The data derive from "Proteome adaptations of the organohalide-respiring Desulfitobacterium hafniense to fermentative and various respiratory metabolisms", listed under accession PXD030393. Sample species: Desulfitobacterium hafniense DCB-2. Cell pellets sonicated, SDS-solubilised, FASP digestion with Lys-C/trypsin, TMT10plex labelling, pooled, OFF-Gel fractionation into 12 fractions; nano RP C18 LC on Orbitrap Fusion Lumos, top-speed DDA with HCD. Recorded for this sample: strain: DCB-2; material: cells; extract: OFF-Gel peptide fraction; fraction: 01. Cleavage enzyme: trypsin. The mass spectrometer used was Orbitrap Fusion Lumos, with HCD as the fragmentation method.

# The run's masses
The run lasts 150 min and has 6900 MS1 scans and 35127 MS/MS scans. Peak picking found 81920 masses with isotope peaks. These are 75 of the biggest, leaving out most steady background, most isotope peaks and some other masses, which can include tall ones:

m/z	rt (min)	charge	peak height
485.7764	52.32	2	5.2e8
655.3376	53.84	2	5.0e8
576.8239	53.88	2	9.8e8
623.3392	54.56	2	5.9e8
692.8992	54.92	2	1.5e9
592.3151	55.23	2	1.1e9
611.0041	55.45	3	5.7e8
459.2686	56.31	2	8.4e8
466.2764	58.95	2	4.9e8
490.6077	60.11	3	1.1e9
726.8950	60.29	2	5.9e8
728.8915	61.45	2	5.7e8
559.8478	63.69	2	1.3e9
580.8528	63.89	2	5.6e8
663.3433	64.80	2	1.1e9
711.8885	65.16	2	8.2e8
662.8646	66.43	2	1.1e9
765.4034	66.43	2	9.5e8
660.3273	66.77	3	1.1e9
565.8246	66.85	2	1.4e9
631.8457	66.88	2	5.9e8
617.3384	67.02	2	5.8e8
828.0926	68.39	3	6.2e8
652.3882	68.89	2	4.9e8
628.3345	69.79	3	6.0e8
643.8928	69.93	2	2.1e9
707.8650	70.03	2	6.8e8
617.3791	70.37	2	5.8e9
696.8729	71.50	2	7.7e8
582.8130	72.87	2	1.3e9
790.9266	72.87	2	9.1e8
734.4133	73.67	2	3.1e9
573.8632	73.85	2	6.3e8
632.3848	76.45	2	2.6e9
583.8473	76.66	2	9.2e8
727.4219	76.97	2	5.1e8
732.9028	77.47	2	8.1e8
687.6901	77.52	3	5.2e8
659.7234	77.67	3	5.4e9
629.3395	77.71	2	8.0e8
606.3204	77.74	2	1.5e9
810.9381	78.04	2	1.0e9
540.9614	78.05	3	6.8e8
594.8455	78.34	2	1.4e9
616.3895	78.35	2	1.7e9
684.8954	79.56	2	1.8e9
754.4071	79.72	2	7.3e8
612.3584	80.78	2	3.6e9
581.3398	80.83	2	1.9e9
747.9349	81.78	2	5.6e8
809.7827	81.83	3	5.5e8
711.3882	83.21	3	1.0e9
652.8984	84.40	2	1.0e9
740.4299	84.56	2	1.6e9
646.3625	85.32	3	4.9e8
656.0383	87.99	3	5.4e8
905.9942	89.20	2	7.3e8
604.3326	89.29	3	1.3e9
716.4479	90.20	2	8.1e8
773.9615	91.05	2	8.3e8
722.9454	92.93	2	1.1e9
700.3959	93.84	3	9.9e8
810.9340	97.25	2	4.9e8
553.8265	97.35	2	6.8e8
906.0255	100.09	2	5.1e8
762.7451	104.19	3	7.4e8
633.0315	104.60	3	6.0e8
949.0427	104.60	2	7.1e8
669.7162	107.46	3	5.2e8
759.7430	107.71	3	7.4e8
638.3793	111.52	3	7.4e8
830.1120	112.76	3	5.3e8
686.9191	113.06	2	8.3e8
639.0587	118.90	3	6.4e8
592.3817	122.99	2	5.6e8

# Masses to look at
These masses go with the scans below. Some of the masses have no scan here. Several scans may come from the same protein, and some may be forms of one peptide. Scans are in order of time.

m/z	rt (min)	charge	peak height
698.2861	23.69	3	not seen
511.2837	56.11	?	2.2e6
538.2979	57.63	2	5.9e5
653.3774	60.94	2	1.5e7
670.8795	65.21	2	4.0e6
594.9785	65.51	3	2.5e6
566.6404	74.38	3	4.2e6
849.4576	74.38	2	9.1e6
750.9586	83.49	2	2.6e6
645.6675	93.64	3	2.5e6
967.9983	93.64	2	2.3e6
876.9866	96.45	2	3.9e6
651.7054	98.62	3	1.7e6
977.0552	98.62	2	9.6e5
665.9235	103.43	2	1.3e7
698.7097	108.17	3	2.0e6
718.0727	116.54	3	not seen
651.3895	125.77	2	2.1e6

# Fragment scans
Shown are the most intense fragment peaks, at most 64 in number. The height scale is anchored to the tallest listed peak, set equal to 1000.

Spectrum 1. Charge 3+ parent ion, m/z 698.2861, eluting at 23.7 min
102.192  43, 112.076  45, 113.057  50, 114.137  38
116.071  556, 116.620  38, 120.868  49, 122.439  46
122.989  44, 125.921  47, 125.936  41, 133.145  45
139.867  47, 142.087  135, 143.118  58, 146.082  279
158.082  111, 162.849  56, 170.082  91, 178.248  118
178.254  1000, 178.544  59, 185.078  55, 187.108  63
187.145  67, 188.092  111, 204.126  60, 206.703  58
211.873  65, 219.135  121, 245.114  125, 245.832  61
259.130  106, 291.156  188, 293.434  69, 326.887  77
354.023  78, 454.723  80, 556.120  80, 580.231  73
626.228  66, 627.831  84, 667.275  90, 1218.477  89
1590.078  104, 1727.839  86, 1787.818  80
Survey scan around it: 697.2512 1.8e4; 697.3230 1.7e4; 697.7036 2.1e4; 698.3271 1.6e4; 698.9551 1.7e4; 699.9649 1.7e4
Possible identities: not identified

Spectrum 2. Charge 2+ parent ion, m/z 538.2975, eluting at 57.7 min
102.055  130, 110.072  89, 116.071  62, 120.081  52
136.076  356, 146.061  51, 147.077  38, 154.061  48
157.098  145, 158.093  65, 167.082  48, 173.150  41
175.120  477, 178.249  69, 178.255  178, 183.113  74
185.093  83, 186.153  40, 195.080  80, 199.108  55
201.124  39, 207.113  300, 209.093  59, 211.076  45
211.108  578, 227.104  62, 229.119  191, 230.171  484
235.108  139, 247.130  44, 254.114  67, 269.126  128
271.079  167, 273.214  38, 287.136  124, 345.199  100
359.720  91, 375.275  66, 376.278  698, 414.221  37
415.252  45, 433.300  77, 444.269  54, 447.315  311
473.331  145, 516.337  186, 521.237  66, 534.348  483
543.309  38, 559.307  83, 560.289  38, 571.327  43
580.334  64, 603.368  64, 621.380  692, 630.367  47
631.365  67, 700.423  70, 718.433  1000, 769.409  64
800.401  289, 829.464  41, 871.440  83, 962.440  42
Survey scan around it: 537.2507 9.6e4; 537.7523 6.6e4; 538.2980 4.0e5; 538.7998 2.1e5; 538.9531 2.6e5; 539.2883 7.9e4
Possible identities:
1. (ac)-SVEPSSAK(tmt) (confidence 99%)
From: Efflux transporter, RND family, MFP subunit (Dhaf_4678, B8FXS4)
Labelled peaks: a1 102.055, internal-PS-CO 157.098, internal-PS-H2O 167.082, internal-PS 185.093, internal-EP-CO 199.108, a2 201.124, internal-EP-H2O 209.093, b2-H2O 211.108, internal-EP 227.104, b2 229.119, whole tag 230.171, y5++ 359.720, y1 376.278, y2 447.315, y3-H2O 516.337, y3 534.348, y4-H2O 603.368, y4 621.380, y5-H2O 700.423, y5 718.433, y6-H2O 829.464

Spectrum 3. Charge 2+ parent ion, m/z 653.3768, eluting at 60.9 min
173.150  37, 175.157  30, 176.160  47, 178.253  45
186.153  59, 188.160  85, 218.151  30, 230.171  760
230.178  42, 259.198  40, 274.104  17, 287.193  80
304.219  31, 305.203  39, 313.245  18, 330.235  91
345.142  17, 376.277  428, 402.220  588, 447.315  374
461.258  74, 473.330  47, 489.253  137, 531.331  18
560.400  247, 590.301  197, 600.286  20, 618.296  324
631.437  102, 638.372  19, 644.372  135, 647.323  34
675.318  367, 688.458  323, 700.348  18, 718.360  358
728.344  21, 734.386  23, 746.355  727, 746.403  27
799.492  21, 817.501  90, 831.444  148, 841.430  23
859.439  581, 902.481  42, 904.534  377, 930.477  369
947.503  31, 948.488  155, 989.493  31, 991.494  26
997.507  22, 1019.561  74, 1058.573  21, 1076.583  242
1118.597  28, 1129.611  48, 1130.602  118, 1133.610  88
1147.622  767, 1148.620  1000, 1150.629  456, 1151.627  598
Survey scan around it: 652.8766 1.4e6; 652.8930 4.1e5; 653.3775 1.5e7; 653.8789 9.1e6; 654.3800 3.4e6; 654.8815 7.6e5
Possible identities:
1. (tmt)-GDSEGALAK(tmt) (confidence 99%)
From: Radical SAM domain protein (Dhaf_4175, B8FTU1)
Labelled peaks: whole tag 230.171, a1 259.198, internal-SEG 274.104, b1 287.193, internal-SEGA 345.142, y1 376.277, b2 402.220, y2 447.315, a3 461.258, b3 489.253, y3 560.400, a4 590.301, b4-H2O 600.286, b4 618.296, y4 631.437, precursor-H2O++ 644.372, a5 647.323, b5 675.318, y5 688.458, a6 718.360, b6-H2O 728.344, b6 746.355, y6-H2O 799.492, y6 817.501, a7 831.444, b7-H2O 841.430, b7 859.439, a8 902.481, y7 904.534, b8 930.477, y8 1019.561

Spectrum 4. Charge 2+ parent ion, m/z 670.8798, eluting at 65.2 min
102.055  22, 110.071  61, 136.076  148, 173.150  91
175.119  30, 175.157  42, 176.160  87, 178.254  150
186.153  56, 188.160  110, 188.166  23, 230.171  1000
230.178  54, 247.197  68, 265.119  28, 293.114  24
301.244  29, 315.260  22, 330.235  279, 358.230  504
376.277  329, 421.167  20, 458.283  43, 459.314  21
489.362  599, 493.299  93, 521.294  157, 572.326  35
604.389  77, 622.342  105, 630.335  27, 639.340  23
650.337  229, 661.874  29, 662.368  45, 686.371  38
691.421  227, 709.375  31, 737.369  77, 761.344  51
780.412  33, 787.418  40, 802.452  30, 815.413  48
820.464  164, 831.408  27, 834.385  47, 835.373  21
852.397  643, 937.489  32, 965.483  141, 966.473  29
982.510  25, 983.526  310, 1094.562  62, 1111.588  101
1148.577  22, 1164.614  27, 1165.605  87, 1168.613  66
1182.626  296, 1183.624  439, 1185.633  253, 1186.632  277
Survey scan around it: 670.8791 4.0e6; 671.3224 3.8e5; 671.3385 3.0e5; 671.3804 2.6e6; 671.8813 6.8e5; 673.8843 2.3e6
Possible identities:
1. (tmt)-QYESDLK(tmt) (confidence 99%)
From: Putative signal transduction protein with CBS domains (Dhaf_1032, B8FZL8)
Labelled peaks: Imm-E 102.055, Imm-Y 136.076, whole tag 230.171, internal-YE-CO 265.119, internal-YE 293.114, a1 330.235, b1 358.230, y1 376.277, y2 489.362, a2 493.299, b2 521.294, y3 604.389, a3 622.342, b3 650.337, precursor-H2O++ 661.874, precursor-NH3++ 662.368, y4 691.421, a4 709.375, b4 737.369, y5-H2O 802.452, y5 820.464, b5-H2O 834.385, b5-NH3 835.373, b5 852.397, a6 937.489, b6 965.483, y6 983.526

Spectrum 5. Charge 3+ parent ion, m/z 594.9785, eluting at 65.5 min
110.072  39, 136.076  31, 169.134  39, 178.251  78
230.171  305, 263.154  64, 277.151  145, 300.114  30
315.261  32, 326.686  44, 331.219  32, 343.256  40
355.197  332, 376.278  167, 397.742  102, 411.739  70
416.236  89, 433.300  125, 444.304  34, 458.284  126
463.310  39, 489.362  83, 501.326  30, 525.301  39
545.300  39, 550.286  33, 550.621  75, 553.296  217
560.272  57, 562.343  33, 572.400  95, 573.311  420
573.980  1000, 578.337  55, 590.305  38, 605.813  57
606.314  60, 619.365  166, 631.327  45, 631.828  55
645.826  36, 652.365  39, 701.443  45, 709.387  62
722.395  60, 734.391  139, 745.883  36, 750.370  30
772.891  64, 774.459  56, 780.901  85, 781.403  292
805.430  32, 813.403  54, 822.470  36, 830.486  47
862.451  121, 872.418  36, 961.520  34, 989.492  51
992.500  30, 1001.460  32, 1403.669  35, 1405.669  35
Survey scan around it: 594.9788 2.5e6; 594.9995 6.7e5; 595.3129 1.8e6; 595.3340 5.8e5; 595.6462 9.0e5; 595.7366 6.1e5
Possible identities:
1. (tmt)-LDDC(cam)REEM(ox)LK(tmt) (confidence 99%)
From: Radical SAM domain protein (Dhaf_4175, B8FTU1)
Labelled peaks: whole tag 230.171, a1 315.261, b1 343.256, y1 376.278, b2 458.284, y2 489.362, y3-CH4SO 572.400, b3 573.311, y7++ 605.813, y7++ isotope 606.314, y4-CH4SO 701.443, y5-CH4SO 830.486, b5-NH3 872.418, b6-NH3 1001.460

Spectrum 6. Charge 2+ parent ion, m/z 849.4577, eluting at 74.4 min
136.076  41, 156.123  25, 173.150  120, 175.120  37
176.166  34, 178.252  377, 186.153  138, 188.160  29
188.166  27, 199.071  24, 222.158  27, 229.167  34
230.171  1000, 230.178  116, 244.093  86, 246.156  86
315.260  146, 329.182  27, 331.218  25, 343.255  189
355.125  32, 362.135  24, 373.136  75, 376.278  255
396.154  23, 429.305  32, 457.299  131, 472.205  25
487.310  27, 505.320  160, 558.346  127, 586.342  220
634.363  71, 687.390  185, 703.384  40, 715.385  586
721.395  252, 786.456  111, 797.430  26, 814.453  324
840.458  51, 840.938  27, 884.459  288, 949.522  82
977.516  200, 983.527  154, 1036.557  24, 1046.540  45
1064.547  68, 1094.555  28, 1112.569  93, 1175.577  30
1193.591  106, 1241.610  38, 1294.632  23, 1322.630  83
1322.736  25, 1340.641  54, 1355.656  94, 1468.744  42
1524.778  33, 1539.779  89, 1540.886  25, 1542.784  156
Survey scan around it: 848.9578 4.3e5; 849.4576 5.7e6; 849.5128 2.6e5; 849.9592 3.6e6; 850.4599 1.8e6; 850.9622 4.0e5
Possible identities:
1. (tmt)-LNEEVYSEEK(tmt) (confidence 99%)
From: Methyltransferase type 11 (Dhaf_0334, B8G0Y2)
Labelled peaks: Imm-Y 136.076, whole tag 230.171, internal-NE 244.093, a1 315.260, b1 343.255, internal-NEE-H2O 355.125, internal-NEE 373.136, y1 376.278, a2 429.305, b2 457.299, internal-NEEV 472.205, y2-H2O 487.310, y2 505.320, a3 558.346, b3 586.342, y3 634.363, a4 687.390, y4-H2O 703.384, b4 715.385, y4 721.395, a5 786.456, b5-NH3 797.430, b5 814.453, precursor-H2O++ 840.458, precursor-NH3++ 840.938, y5 884.459, a6 949.522, b6 977.516, y6 983.527, a7 1036.557, b7-H2O 1046.540, b7 1064.547, y7-H2O 1094.555, y7 1112.569, b8-H2O 1175.577, b8 1193.591, y8 1241.610, a9 1294.632, b9 1322.630, y9 1355.656

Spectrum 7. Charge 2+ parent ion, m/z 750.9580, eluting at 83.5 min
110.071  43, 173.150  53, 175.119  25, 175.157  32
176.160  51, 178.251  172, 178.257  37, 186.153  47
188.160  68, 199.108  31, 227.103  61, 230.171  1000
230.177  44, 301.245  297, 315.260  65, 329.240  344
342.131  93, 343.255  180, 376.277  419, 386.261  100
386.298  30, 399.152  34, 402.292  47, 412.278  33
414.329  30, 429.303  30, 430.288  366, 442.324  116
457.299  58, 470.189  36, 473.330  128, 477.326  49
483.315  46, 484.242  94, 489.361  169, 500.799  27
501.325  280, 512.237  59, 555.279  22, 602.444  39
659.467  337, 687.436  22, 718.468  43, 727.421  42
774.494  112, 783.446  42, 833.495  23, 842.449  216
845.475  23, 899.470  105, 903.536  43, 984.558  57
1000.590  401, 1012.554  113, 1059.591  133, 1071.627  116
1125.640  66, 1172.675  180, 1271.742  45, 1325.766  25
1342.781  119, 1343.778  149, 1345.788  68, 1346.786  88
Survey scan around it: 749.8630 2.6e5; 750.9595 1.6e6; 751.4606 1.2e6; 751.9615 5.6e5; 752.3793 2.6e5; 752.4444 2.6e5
Possible identities:
1. (tmt)-VTAPEDGLIK(tmt) (confidence 99%)
From: Efflux transporter, RND family, MFP subunit (Dhaf_4678, B8FXS4)
Labelled peaks: internal-PE-CO 199.108, internal-PE 227.103, whole tag 230.171, a1 301.245, b1 329.240, internal-PED 342.131, y1 376.277, internal-PEDG 399.152, a2 402.292, b2-H2O 412.278, b2 430.288, a3 473.330, b3-H2O 483.315, y2 489.361, y7++ 500.799, b3 501.325, internal-PEDGL 512.237, y3 602.444, y4 659.467, b5 727.421, y5 774.494, b6 842.449, b7 899.470, y6 903.536, a8 984.558, y7 1000.590, b8 1012.554, y8 1071.627, b9 1125.640, y9 1172.675

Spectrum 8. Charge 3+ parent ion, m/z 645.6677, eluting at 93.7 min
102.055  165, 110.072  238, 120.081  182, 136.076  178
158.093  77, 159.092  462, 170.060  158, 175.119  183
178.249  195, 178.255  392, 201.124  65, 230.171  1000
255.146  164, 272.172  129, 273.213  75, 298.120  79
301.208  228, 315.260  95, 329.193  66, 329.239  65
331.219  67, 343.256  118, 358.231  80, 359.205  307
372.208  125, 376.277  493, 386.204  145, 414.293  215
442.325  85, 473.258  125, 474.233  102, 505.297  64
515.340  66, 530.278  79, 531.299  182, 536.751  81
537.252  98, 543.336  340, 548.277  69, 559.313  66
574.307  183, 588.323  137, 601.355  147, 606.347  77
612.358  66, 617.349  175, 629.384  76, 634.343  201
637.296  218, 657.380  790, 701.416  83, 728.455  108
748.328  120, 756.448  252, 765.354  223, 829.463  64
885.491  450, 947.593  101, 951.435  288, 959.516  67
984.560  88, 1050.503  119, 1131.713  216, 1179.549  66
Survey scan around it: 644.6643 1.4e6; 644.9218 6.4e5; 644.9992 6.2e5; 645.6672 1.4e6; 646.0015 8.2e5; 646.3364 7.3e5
Possible identities:
1. (tmt)-ALENVEVWQYDSPR (confidence 99%)
From: Riboflavin biosynthesis protein RibD (Dhaf_2808, B8FXB3)
Labelled peaks: Imm-E 102.055, Imm-Y 136.076, y1-NH3 158.093, Imm-W 159.092, y1 175.119, whole tag 230.171, y2-NH3 255.146, y2 272.172, a1 273.213, b1 301.208, y3 359.205, b2 414.293, y4 474.233, a3 515.340, b3 543.336, a4 629.384, y5 637.296, b4 657.380, a5 728.455, y6-NH3 748.328, b5 756.448, y6 765.354, b6 885.491, y7 951.435, b7 984.560, y8 1050.503, y9 1179.549

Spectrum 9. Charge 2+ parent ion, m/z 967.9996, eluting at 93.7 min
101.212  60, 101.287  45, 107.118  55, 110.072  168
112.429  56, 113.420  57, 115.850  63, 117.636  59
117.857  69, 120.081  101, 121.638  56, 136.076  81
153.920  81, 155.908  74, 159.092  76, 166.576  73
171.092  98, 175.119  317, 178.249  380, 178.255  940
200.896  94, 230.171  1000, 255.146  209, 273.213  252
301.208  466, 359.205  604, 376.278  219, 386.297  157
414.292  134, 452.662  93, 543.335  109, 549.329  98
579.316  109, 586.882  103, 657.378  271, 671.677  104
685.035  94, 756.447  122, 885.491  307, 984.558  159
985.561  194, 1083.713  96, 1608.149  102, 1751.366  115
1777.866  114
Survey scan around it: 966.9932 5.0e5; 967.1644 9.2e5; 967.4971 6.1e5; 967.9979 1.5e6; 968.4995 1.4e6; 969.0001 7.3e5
Same neutral mass as scan 8, at another charge and at about the same time. Recurring here: that scan's b2, b3, b4, b5, b6, b7, y1 and y3.
Possible identities:
1. (tmt)-ALENVEVWQYDSPR (confidence 99%)
From: Riboflavin biosynthesis protein RibD (Dhaf_2808, B8FXB3)
Labelled peaks: Imm-Y 136.076, Imm-W 159.092, y1 175.119, whole tag 230.171, y2-NH3 255.146, a1 273.213, b1 301.208, y3 359.205, a2 386.297, b2 414.292, b3 543.335, b4 657.378, b5 756.447, b6 885.491, b7 984.558, b7 isotope 985.561

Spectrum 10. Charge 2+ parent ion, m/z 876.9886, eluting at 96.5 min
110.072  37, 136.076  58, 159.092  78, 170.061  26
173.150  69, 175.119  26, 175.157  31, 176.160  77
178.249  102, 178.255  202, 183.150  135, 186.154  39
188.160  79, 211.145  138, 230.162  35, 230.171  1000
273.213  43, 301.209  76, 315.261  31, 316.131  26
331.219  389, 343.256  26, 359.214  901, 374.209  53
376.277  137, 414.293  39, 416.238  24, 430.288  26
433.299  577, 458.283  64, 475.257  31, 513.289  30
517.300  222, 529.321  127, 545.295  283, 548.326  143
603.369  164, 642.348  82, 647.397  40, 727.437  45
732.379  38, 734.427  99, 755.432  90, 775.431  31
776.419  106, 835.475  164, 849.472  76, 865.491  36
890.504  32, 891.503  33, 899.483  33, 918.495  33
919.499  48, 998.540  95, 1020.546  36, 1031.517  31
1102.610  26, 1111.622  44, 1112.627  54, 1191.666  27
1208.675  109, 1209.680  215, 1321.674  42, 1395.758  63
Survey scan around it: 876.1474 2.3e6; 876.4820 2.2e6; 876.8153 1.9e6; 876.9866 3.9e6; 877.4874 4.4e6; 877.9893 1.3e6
Possible identities:
1. (tmt)-EWPLYTSVDGK(tmt) (confidence 99%)
From: Efflux transporter, RND family, MFP subunit (Dhaf_4678, B8FXS4)
Labelled peaks: Imm-Y 136.076, Imm-W 159.092, internal-PL-CO 183.150, internal-PL 211.145, whole tag 230.171, a1 331.219, b1 359.214, internal-PLY 374.209, y1 376.277, y2 433.299, internal-PLYT 475.257, a2 517.300, b2 545.295, y3 548.326, b3 642.348, y4 647.397, a4 727.437, y5 734.427, b4 755.432, y6 835.475, a5 890.504, a5 isotope 891.503, b5 918.495, y7 998.540, y8 1111.622, y8 isotope 1112.627, y9 1208.675

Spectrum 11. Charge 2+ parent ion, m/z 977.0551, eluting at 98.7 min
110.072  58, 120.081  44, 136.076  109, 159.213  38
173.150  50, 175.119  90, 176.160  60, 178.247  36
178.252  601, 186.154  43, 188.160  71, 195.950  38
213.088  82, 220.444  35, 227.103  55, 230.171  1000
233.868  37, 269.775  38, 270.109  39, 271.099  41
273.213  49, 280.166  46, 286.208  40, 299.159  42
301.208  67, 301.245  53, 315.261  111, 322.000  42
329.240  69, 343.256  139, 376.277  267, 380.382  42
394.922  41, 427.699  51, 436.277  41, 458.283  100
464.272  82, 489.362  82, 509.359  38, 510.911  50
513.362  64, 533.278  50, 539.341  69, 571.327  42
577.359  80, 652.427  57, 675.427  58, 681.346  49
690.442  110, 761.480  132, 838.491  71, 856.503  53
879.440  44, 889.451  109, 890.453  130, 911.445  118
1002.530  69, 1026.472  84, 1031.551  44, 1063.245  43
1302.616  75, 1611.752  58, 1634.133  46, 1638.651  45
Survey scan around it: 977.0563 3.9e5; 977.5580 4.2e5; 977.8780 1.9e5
Possible identities:
1. (tmt)-VENSTELIGEIYK(tmt) (confidence 99%)
From: 2-alkenal reductase (Dhaf_1070, B8FZQ6)
Labelled peaks: Imm-Y 136.076, whole tag 230.171, a1 301.245, b1 329.240, y1 376.277, b2 458.283, y2 539.341, y3 652.427, y5 838.491, b6 889.451, b7 1002.530

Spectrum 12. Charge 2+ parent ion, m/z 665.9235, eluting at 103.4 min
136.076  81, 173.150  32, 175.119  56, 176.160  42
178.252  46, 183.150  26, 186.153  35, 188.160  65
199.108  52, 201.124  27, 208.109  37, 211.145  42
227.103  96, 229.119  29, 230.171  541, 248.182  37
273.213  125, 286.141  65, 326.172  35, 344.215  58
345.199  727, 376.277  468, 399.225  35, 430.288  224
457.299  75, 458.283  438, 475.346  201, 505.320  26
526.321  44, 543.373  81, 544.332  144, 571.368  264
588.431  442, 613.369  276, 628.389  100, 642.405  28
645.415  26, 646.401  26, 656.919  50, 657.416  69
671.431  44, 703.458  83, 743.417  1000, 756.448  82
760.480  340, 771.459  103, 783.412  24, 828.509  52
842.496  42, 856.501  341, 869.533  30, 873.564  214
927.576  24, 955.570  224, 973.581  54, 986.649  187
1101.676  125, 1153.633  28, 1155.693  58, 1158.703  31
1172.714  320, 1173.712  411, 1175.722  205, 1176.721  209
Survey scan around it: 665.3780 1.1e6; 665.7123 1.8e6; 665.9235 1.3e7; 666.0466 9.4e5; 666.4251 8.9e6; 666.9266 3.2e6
Possible identities:
1. (tmt)-DLLGDLVK(tmt) (confidence 99%)
From: Riboflavin biosynthesis protein RibD (Dhaf_2808, B8FXB3)
Labelled peaks: internal-DL-CO 201.124, internal-DL 229.119, whole tag 230.171, internal-LGD 286.141, b1 345.199, y1 376.277, internal-LLGD 399.225, a2 430.288, b2 458.283, y2 475.346, a3 543.373, b3 571.368, y3 588.431, b4 628.389, precursor-H2O++ 656.919, precursor-NH3++ 657.416, y4 703.458, b5 743.417, y5 760.480, a6 828.509, b6 856.501, y6 873.564, a7 927.576, b7 955.570, y7 986.649

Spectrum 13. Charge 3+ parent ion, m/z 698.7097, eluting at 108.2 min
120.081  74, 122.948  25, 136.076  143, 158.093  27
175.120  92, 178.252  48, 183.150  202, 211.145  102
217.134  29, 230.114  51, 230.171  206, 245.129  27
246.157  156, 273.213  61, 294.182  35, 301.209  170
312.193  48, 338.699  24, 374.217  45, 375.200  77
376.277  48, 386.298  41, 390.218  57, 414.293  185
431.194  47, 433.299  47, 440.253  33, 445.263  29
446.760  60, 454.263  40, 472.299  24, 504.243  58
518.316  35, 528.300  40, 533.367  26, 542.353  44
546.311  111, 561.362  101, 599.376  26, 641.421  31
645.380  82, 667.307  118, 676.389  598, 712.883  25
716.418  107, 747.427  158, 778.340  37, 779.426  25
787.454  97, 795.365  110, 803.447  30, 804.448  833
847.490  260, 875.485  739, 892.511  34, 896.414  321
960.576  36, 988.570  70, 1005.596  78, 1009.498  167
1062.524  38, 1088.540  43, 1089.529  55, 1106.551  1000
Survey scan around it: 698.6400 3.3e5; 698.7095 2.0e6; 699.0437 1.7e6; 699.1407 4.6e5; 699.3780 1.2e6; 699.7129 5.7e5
Possible identities:
1. (tmt)-ALFDAGAIPLTQYEEAR (confidence 99%)
From: Efflux transporter, RND family, MFP subunit (Dhaf_4678, B8FXS4)
Labelled peaks: Imm-F 120.081, Imm-Y 136.076, y1-NH3 158.093, y1 175.120, internal-IP-CO 183.150, internal-IP 211.145, internal-TQ 230.114, whole tag 230.171, y2 246.157, a1 273.213, internal-PLT-H2O 294.182, b1 301.209, internal-PLT 312.193, y3 375.200, a2 386.298, b2 414.293, internal-PLTQ 440.253, y4 504.243, a3 533.367, b3 561.362, y5 667.307, b4 676.389, b5 747.427, y6-NH3 778.340, y6 795.365, b6 804.448, a7 847.490, b7 875.485, y7 896.414, a8 960.576, b8 988.570, y8 1009.498, y9-H2O 1088.540, y9-NH3 1089.529, y9 1106.551

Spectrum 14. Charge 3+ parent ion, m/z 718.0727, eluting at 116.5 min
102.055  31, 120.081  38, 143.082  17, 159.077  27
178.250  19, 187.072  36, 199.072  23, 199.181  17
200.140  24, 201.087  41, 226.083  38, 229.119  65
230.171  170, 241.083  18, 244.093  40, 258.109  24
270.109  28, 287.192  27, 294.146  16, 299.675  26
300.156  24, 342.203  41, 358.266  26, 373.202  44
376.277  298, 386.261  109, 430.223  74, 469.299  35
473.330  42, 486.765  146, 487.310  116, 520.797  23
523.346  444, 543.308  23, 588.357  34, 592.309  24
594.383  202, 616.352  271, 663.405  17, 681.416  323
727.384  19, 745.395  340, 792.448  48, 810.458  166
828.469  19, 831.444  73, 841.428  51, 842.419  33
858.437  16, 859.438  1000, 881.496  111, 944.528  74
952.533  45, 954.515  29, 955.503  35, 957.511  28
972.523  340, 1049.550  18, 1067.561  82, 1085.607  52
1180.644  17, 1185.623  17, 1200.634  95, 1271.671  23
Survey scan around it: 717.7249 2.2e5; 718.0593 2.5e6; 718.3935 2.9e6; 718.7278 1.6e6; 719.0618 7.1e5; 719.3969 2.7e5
Possible identities:
1. (tmt)-EQLIDEVEFIYAPK(tmt) (confidence 90%)
From: Riboflavin biosynthesis protein RibD (Dhaf_2808, B8FXB3)
Labelled peaks: Imm-E 102.055, Imm-F 120.081, whole tag 230.171, y1-H2O 358.266, y1 376.277, y2 473.330, b5-H2O 810.458, b5 828.469, b6 957.511, b8 1185.623
Probable second peptide in the scan: (tmt)-GVTEENLLDAAESAFK(tmt) (3+), giving b2 386.261, b3 487.310, y2 523.346, y3 594.383, b4 616.352, y4 681.416, b5 745.395, b6 859.438, y6 881.496, y7 952.533, b7 972.523, y8 1067.561, b8 1085.607, y9 1180.644, b9 1200.634, b10 1271.671

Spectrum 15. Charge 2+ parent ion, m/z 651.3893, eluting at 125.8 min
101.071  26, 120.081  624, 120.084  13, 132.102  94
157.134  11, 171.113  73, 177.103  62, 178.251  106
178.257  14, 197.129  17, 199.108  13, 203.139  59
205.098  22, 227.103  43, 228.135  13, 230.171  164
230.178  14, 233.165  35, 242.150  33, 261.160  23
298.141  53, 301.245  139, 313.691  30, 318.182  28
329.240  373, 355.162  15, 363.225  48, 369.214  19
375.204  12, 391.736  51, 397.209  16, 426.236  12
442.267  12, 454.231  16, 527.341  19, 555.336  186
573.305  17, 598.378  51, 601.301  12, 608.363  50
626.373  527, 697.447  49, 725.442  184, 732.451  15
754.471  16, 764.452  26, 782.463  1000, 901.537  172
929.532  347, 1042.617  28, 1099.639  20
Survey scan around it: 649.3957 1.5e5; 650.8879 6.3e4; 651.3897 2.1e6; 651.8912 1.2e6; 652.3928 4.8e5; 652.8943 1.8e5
Possible identities:
1. (tmt)-VPEAVGFLGAL (confidence 99%)
From: Putative signal transduction protein with CBS domains (Dhaf_1032, B8FZL8)
Labelled peaks: Imm-F 120.081, y1 132.102, internal-AV 171.113, internal-GF-CO 177.103, internal-PE-CO 199.108, y2 203.139, internal-GF 205.098, internal-PE 227.103, internal-AVG 228.135, whole tag 230.171, internal-FL-CO 233.165, y3-H2O 242.150, internal-FL 261.160, internal-PEA 298.141, a1 301.245, internal-GFL 318.182, b1 329.240, internal-AVGF 375.204, internal-PEAV 397.209, internal-PEAVG 454.231, a3 527.341, b3 555.336, a4 598.378, internal-PEAVGF 601.301, b4-H2O 608.363, b4 626.373, a5 697.447, b5 725.442, a6 754.471, b6-H2O 764.452, b6 782.463, a7 901.537, b7 929.532, b8 1042.617, b9 1099.639

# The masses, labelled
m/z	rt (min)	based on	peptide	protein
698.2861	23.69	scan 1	unassigned	-
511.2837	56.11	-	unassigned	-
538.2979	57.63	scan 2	(ac)-SVEPSSAK(tmt)	Efflux transporter, RND family, MFP subunit (B8FXS4)
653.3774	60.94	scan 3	(tmt)-GDSEGALAK(tmt)	Radical SAM domain protein (B8FTU1)
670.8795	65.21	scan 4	(tmt)-QYESDLK(tmt)	Putative signal transduction protein with CBS domains (B8FZL8)
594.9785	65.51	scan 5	(tmt)-LDDC(cam)REEM(ox)LK(tmt)	Radical SAM domain protein (B8FTU1)
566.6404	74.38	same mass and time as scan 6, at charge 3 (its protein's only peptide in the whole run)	(tmt)-LNEEVYSEEK(tmt)	Methyltransferase type 11 (B8G0Y2) (rests on one peptide)
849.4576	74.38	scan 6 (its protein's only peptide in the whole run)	(tmt)-LNEEVYSEEK(tmt)	Methyltransferase type 11 (B8G0Y2) (rests on one peptide)
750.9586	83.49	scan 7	(tmt)-VTAPEDGLIK(tmt)	Efflux transporter, RND family, MFP subunit (B8FXS4)
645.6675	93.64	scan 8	(tmt)-ALENVEVWQYDSPR	Riboflavin biosynthesis protein RibD (B8FXB3)
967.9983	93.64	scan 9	(tmt)-ALENVEVWQYDSPR	Riboflavin biosynthesis protein RibD (B8FXB3)
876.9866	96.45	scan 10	(tmt)-EWPLYTSVDGK(tmt)	Efflux transporter, RND family, MFP subunit (B8FXS4)
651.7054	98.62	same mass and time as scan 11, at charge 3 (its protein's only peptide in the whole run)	(tmt)-VENSTELIGEIYK(tmt)	2-alkenal reductase (B8FZQ6) (rests on one peptide)
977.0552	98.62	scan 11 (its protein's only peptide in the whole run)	(tmt)-VENSTELIGEIYK(tmt)	2-alkenal reductase (B8FZQ6) (rests on one peptide)
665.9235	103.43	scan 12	(tmt)-DLLGDLVK(tmt)	Riboflavin biosynthesis protein RibD (B8FXB3)
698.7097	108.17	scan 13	(tmt)-ALFDAGAIPLTQYEEAR	Efflux transporter, RND family, MFP subunit (B8FXS4)
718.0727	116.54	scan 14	(tmt)-EQLIDEVEFIYAPK(tmt)	Riboflavin biosynthesis protein RibD (B8FXB3)
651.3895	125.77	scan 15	(tmt)-VPEAVGFLGAL	Putative signal transduction protein with CBS domains (B8FZL8)

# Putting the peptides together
- Scans 2, 7, 10 and 13: 4 peptides of Efflux transporter, RND family, MFP subunit (Dhaf_4678, B8FXS4). These scans cover residues 2-9, 86-96, 178-194 and 250-259 of its 442 residues.
- Scans 3 and 5: 2 peptides of Radical SAM domain protein (Dhaf_4175, B8FTU1). These scans cover residues 50-58 and 329-338 of its 342 residues.
- Scans 4 and 15: 2 peptides of Putative signal transduction protein with CBS domains (Dhaf_1032, B8FZL8). These scans cover residues 62-72 and 80-86 of its 149 residues.
- Scans 8, 9, 12 and 14: 3 peptides of Riboflavin biosynthesis protein RibD (Dhaf_2808, B8FXB3). These scans cover residues 259-272, 278-285 and 306-319 of its 365 residues.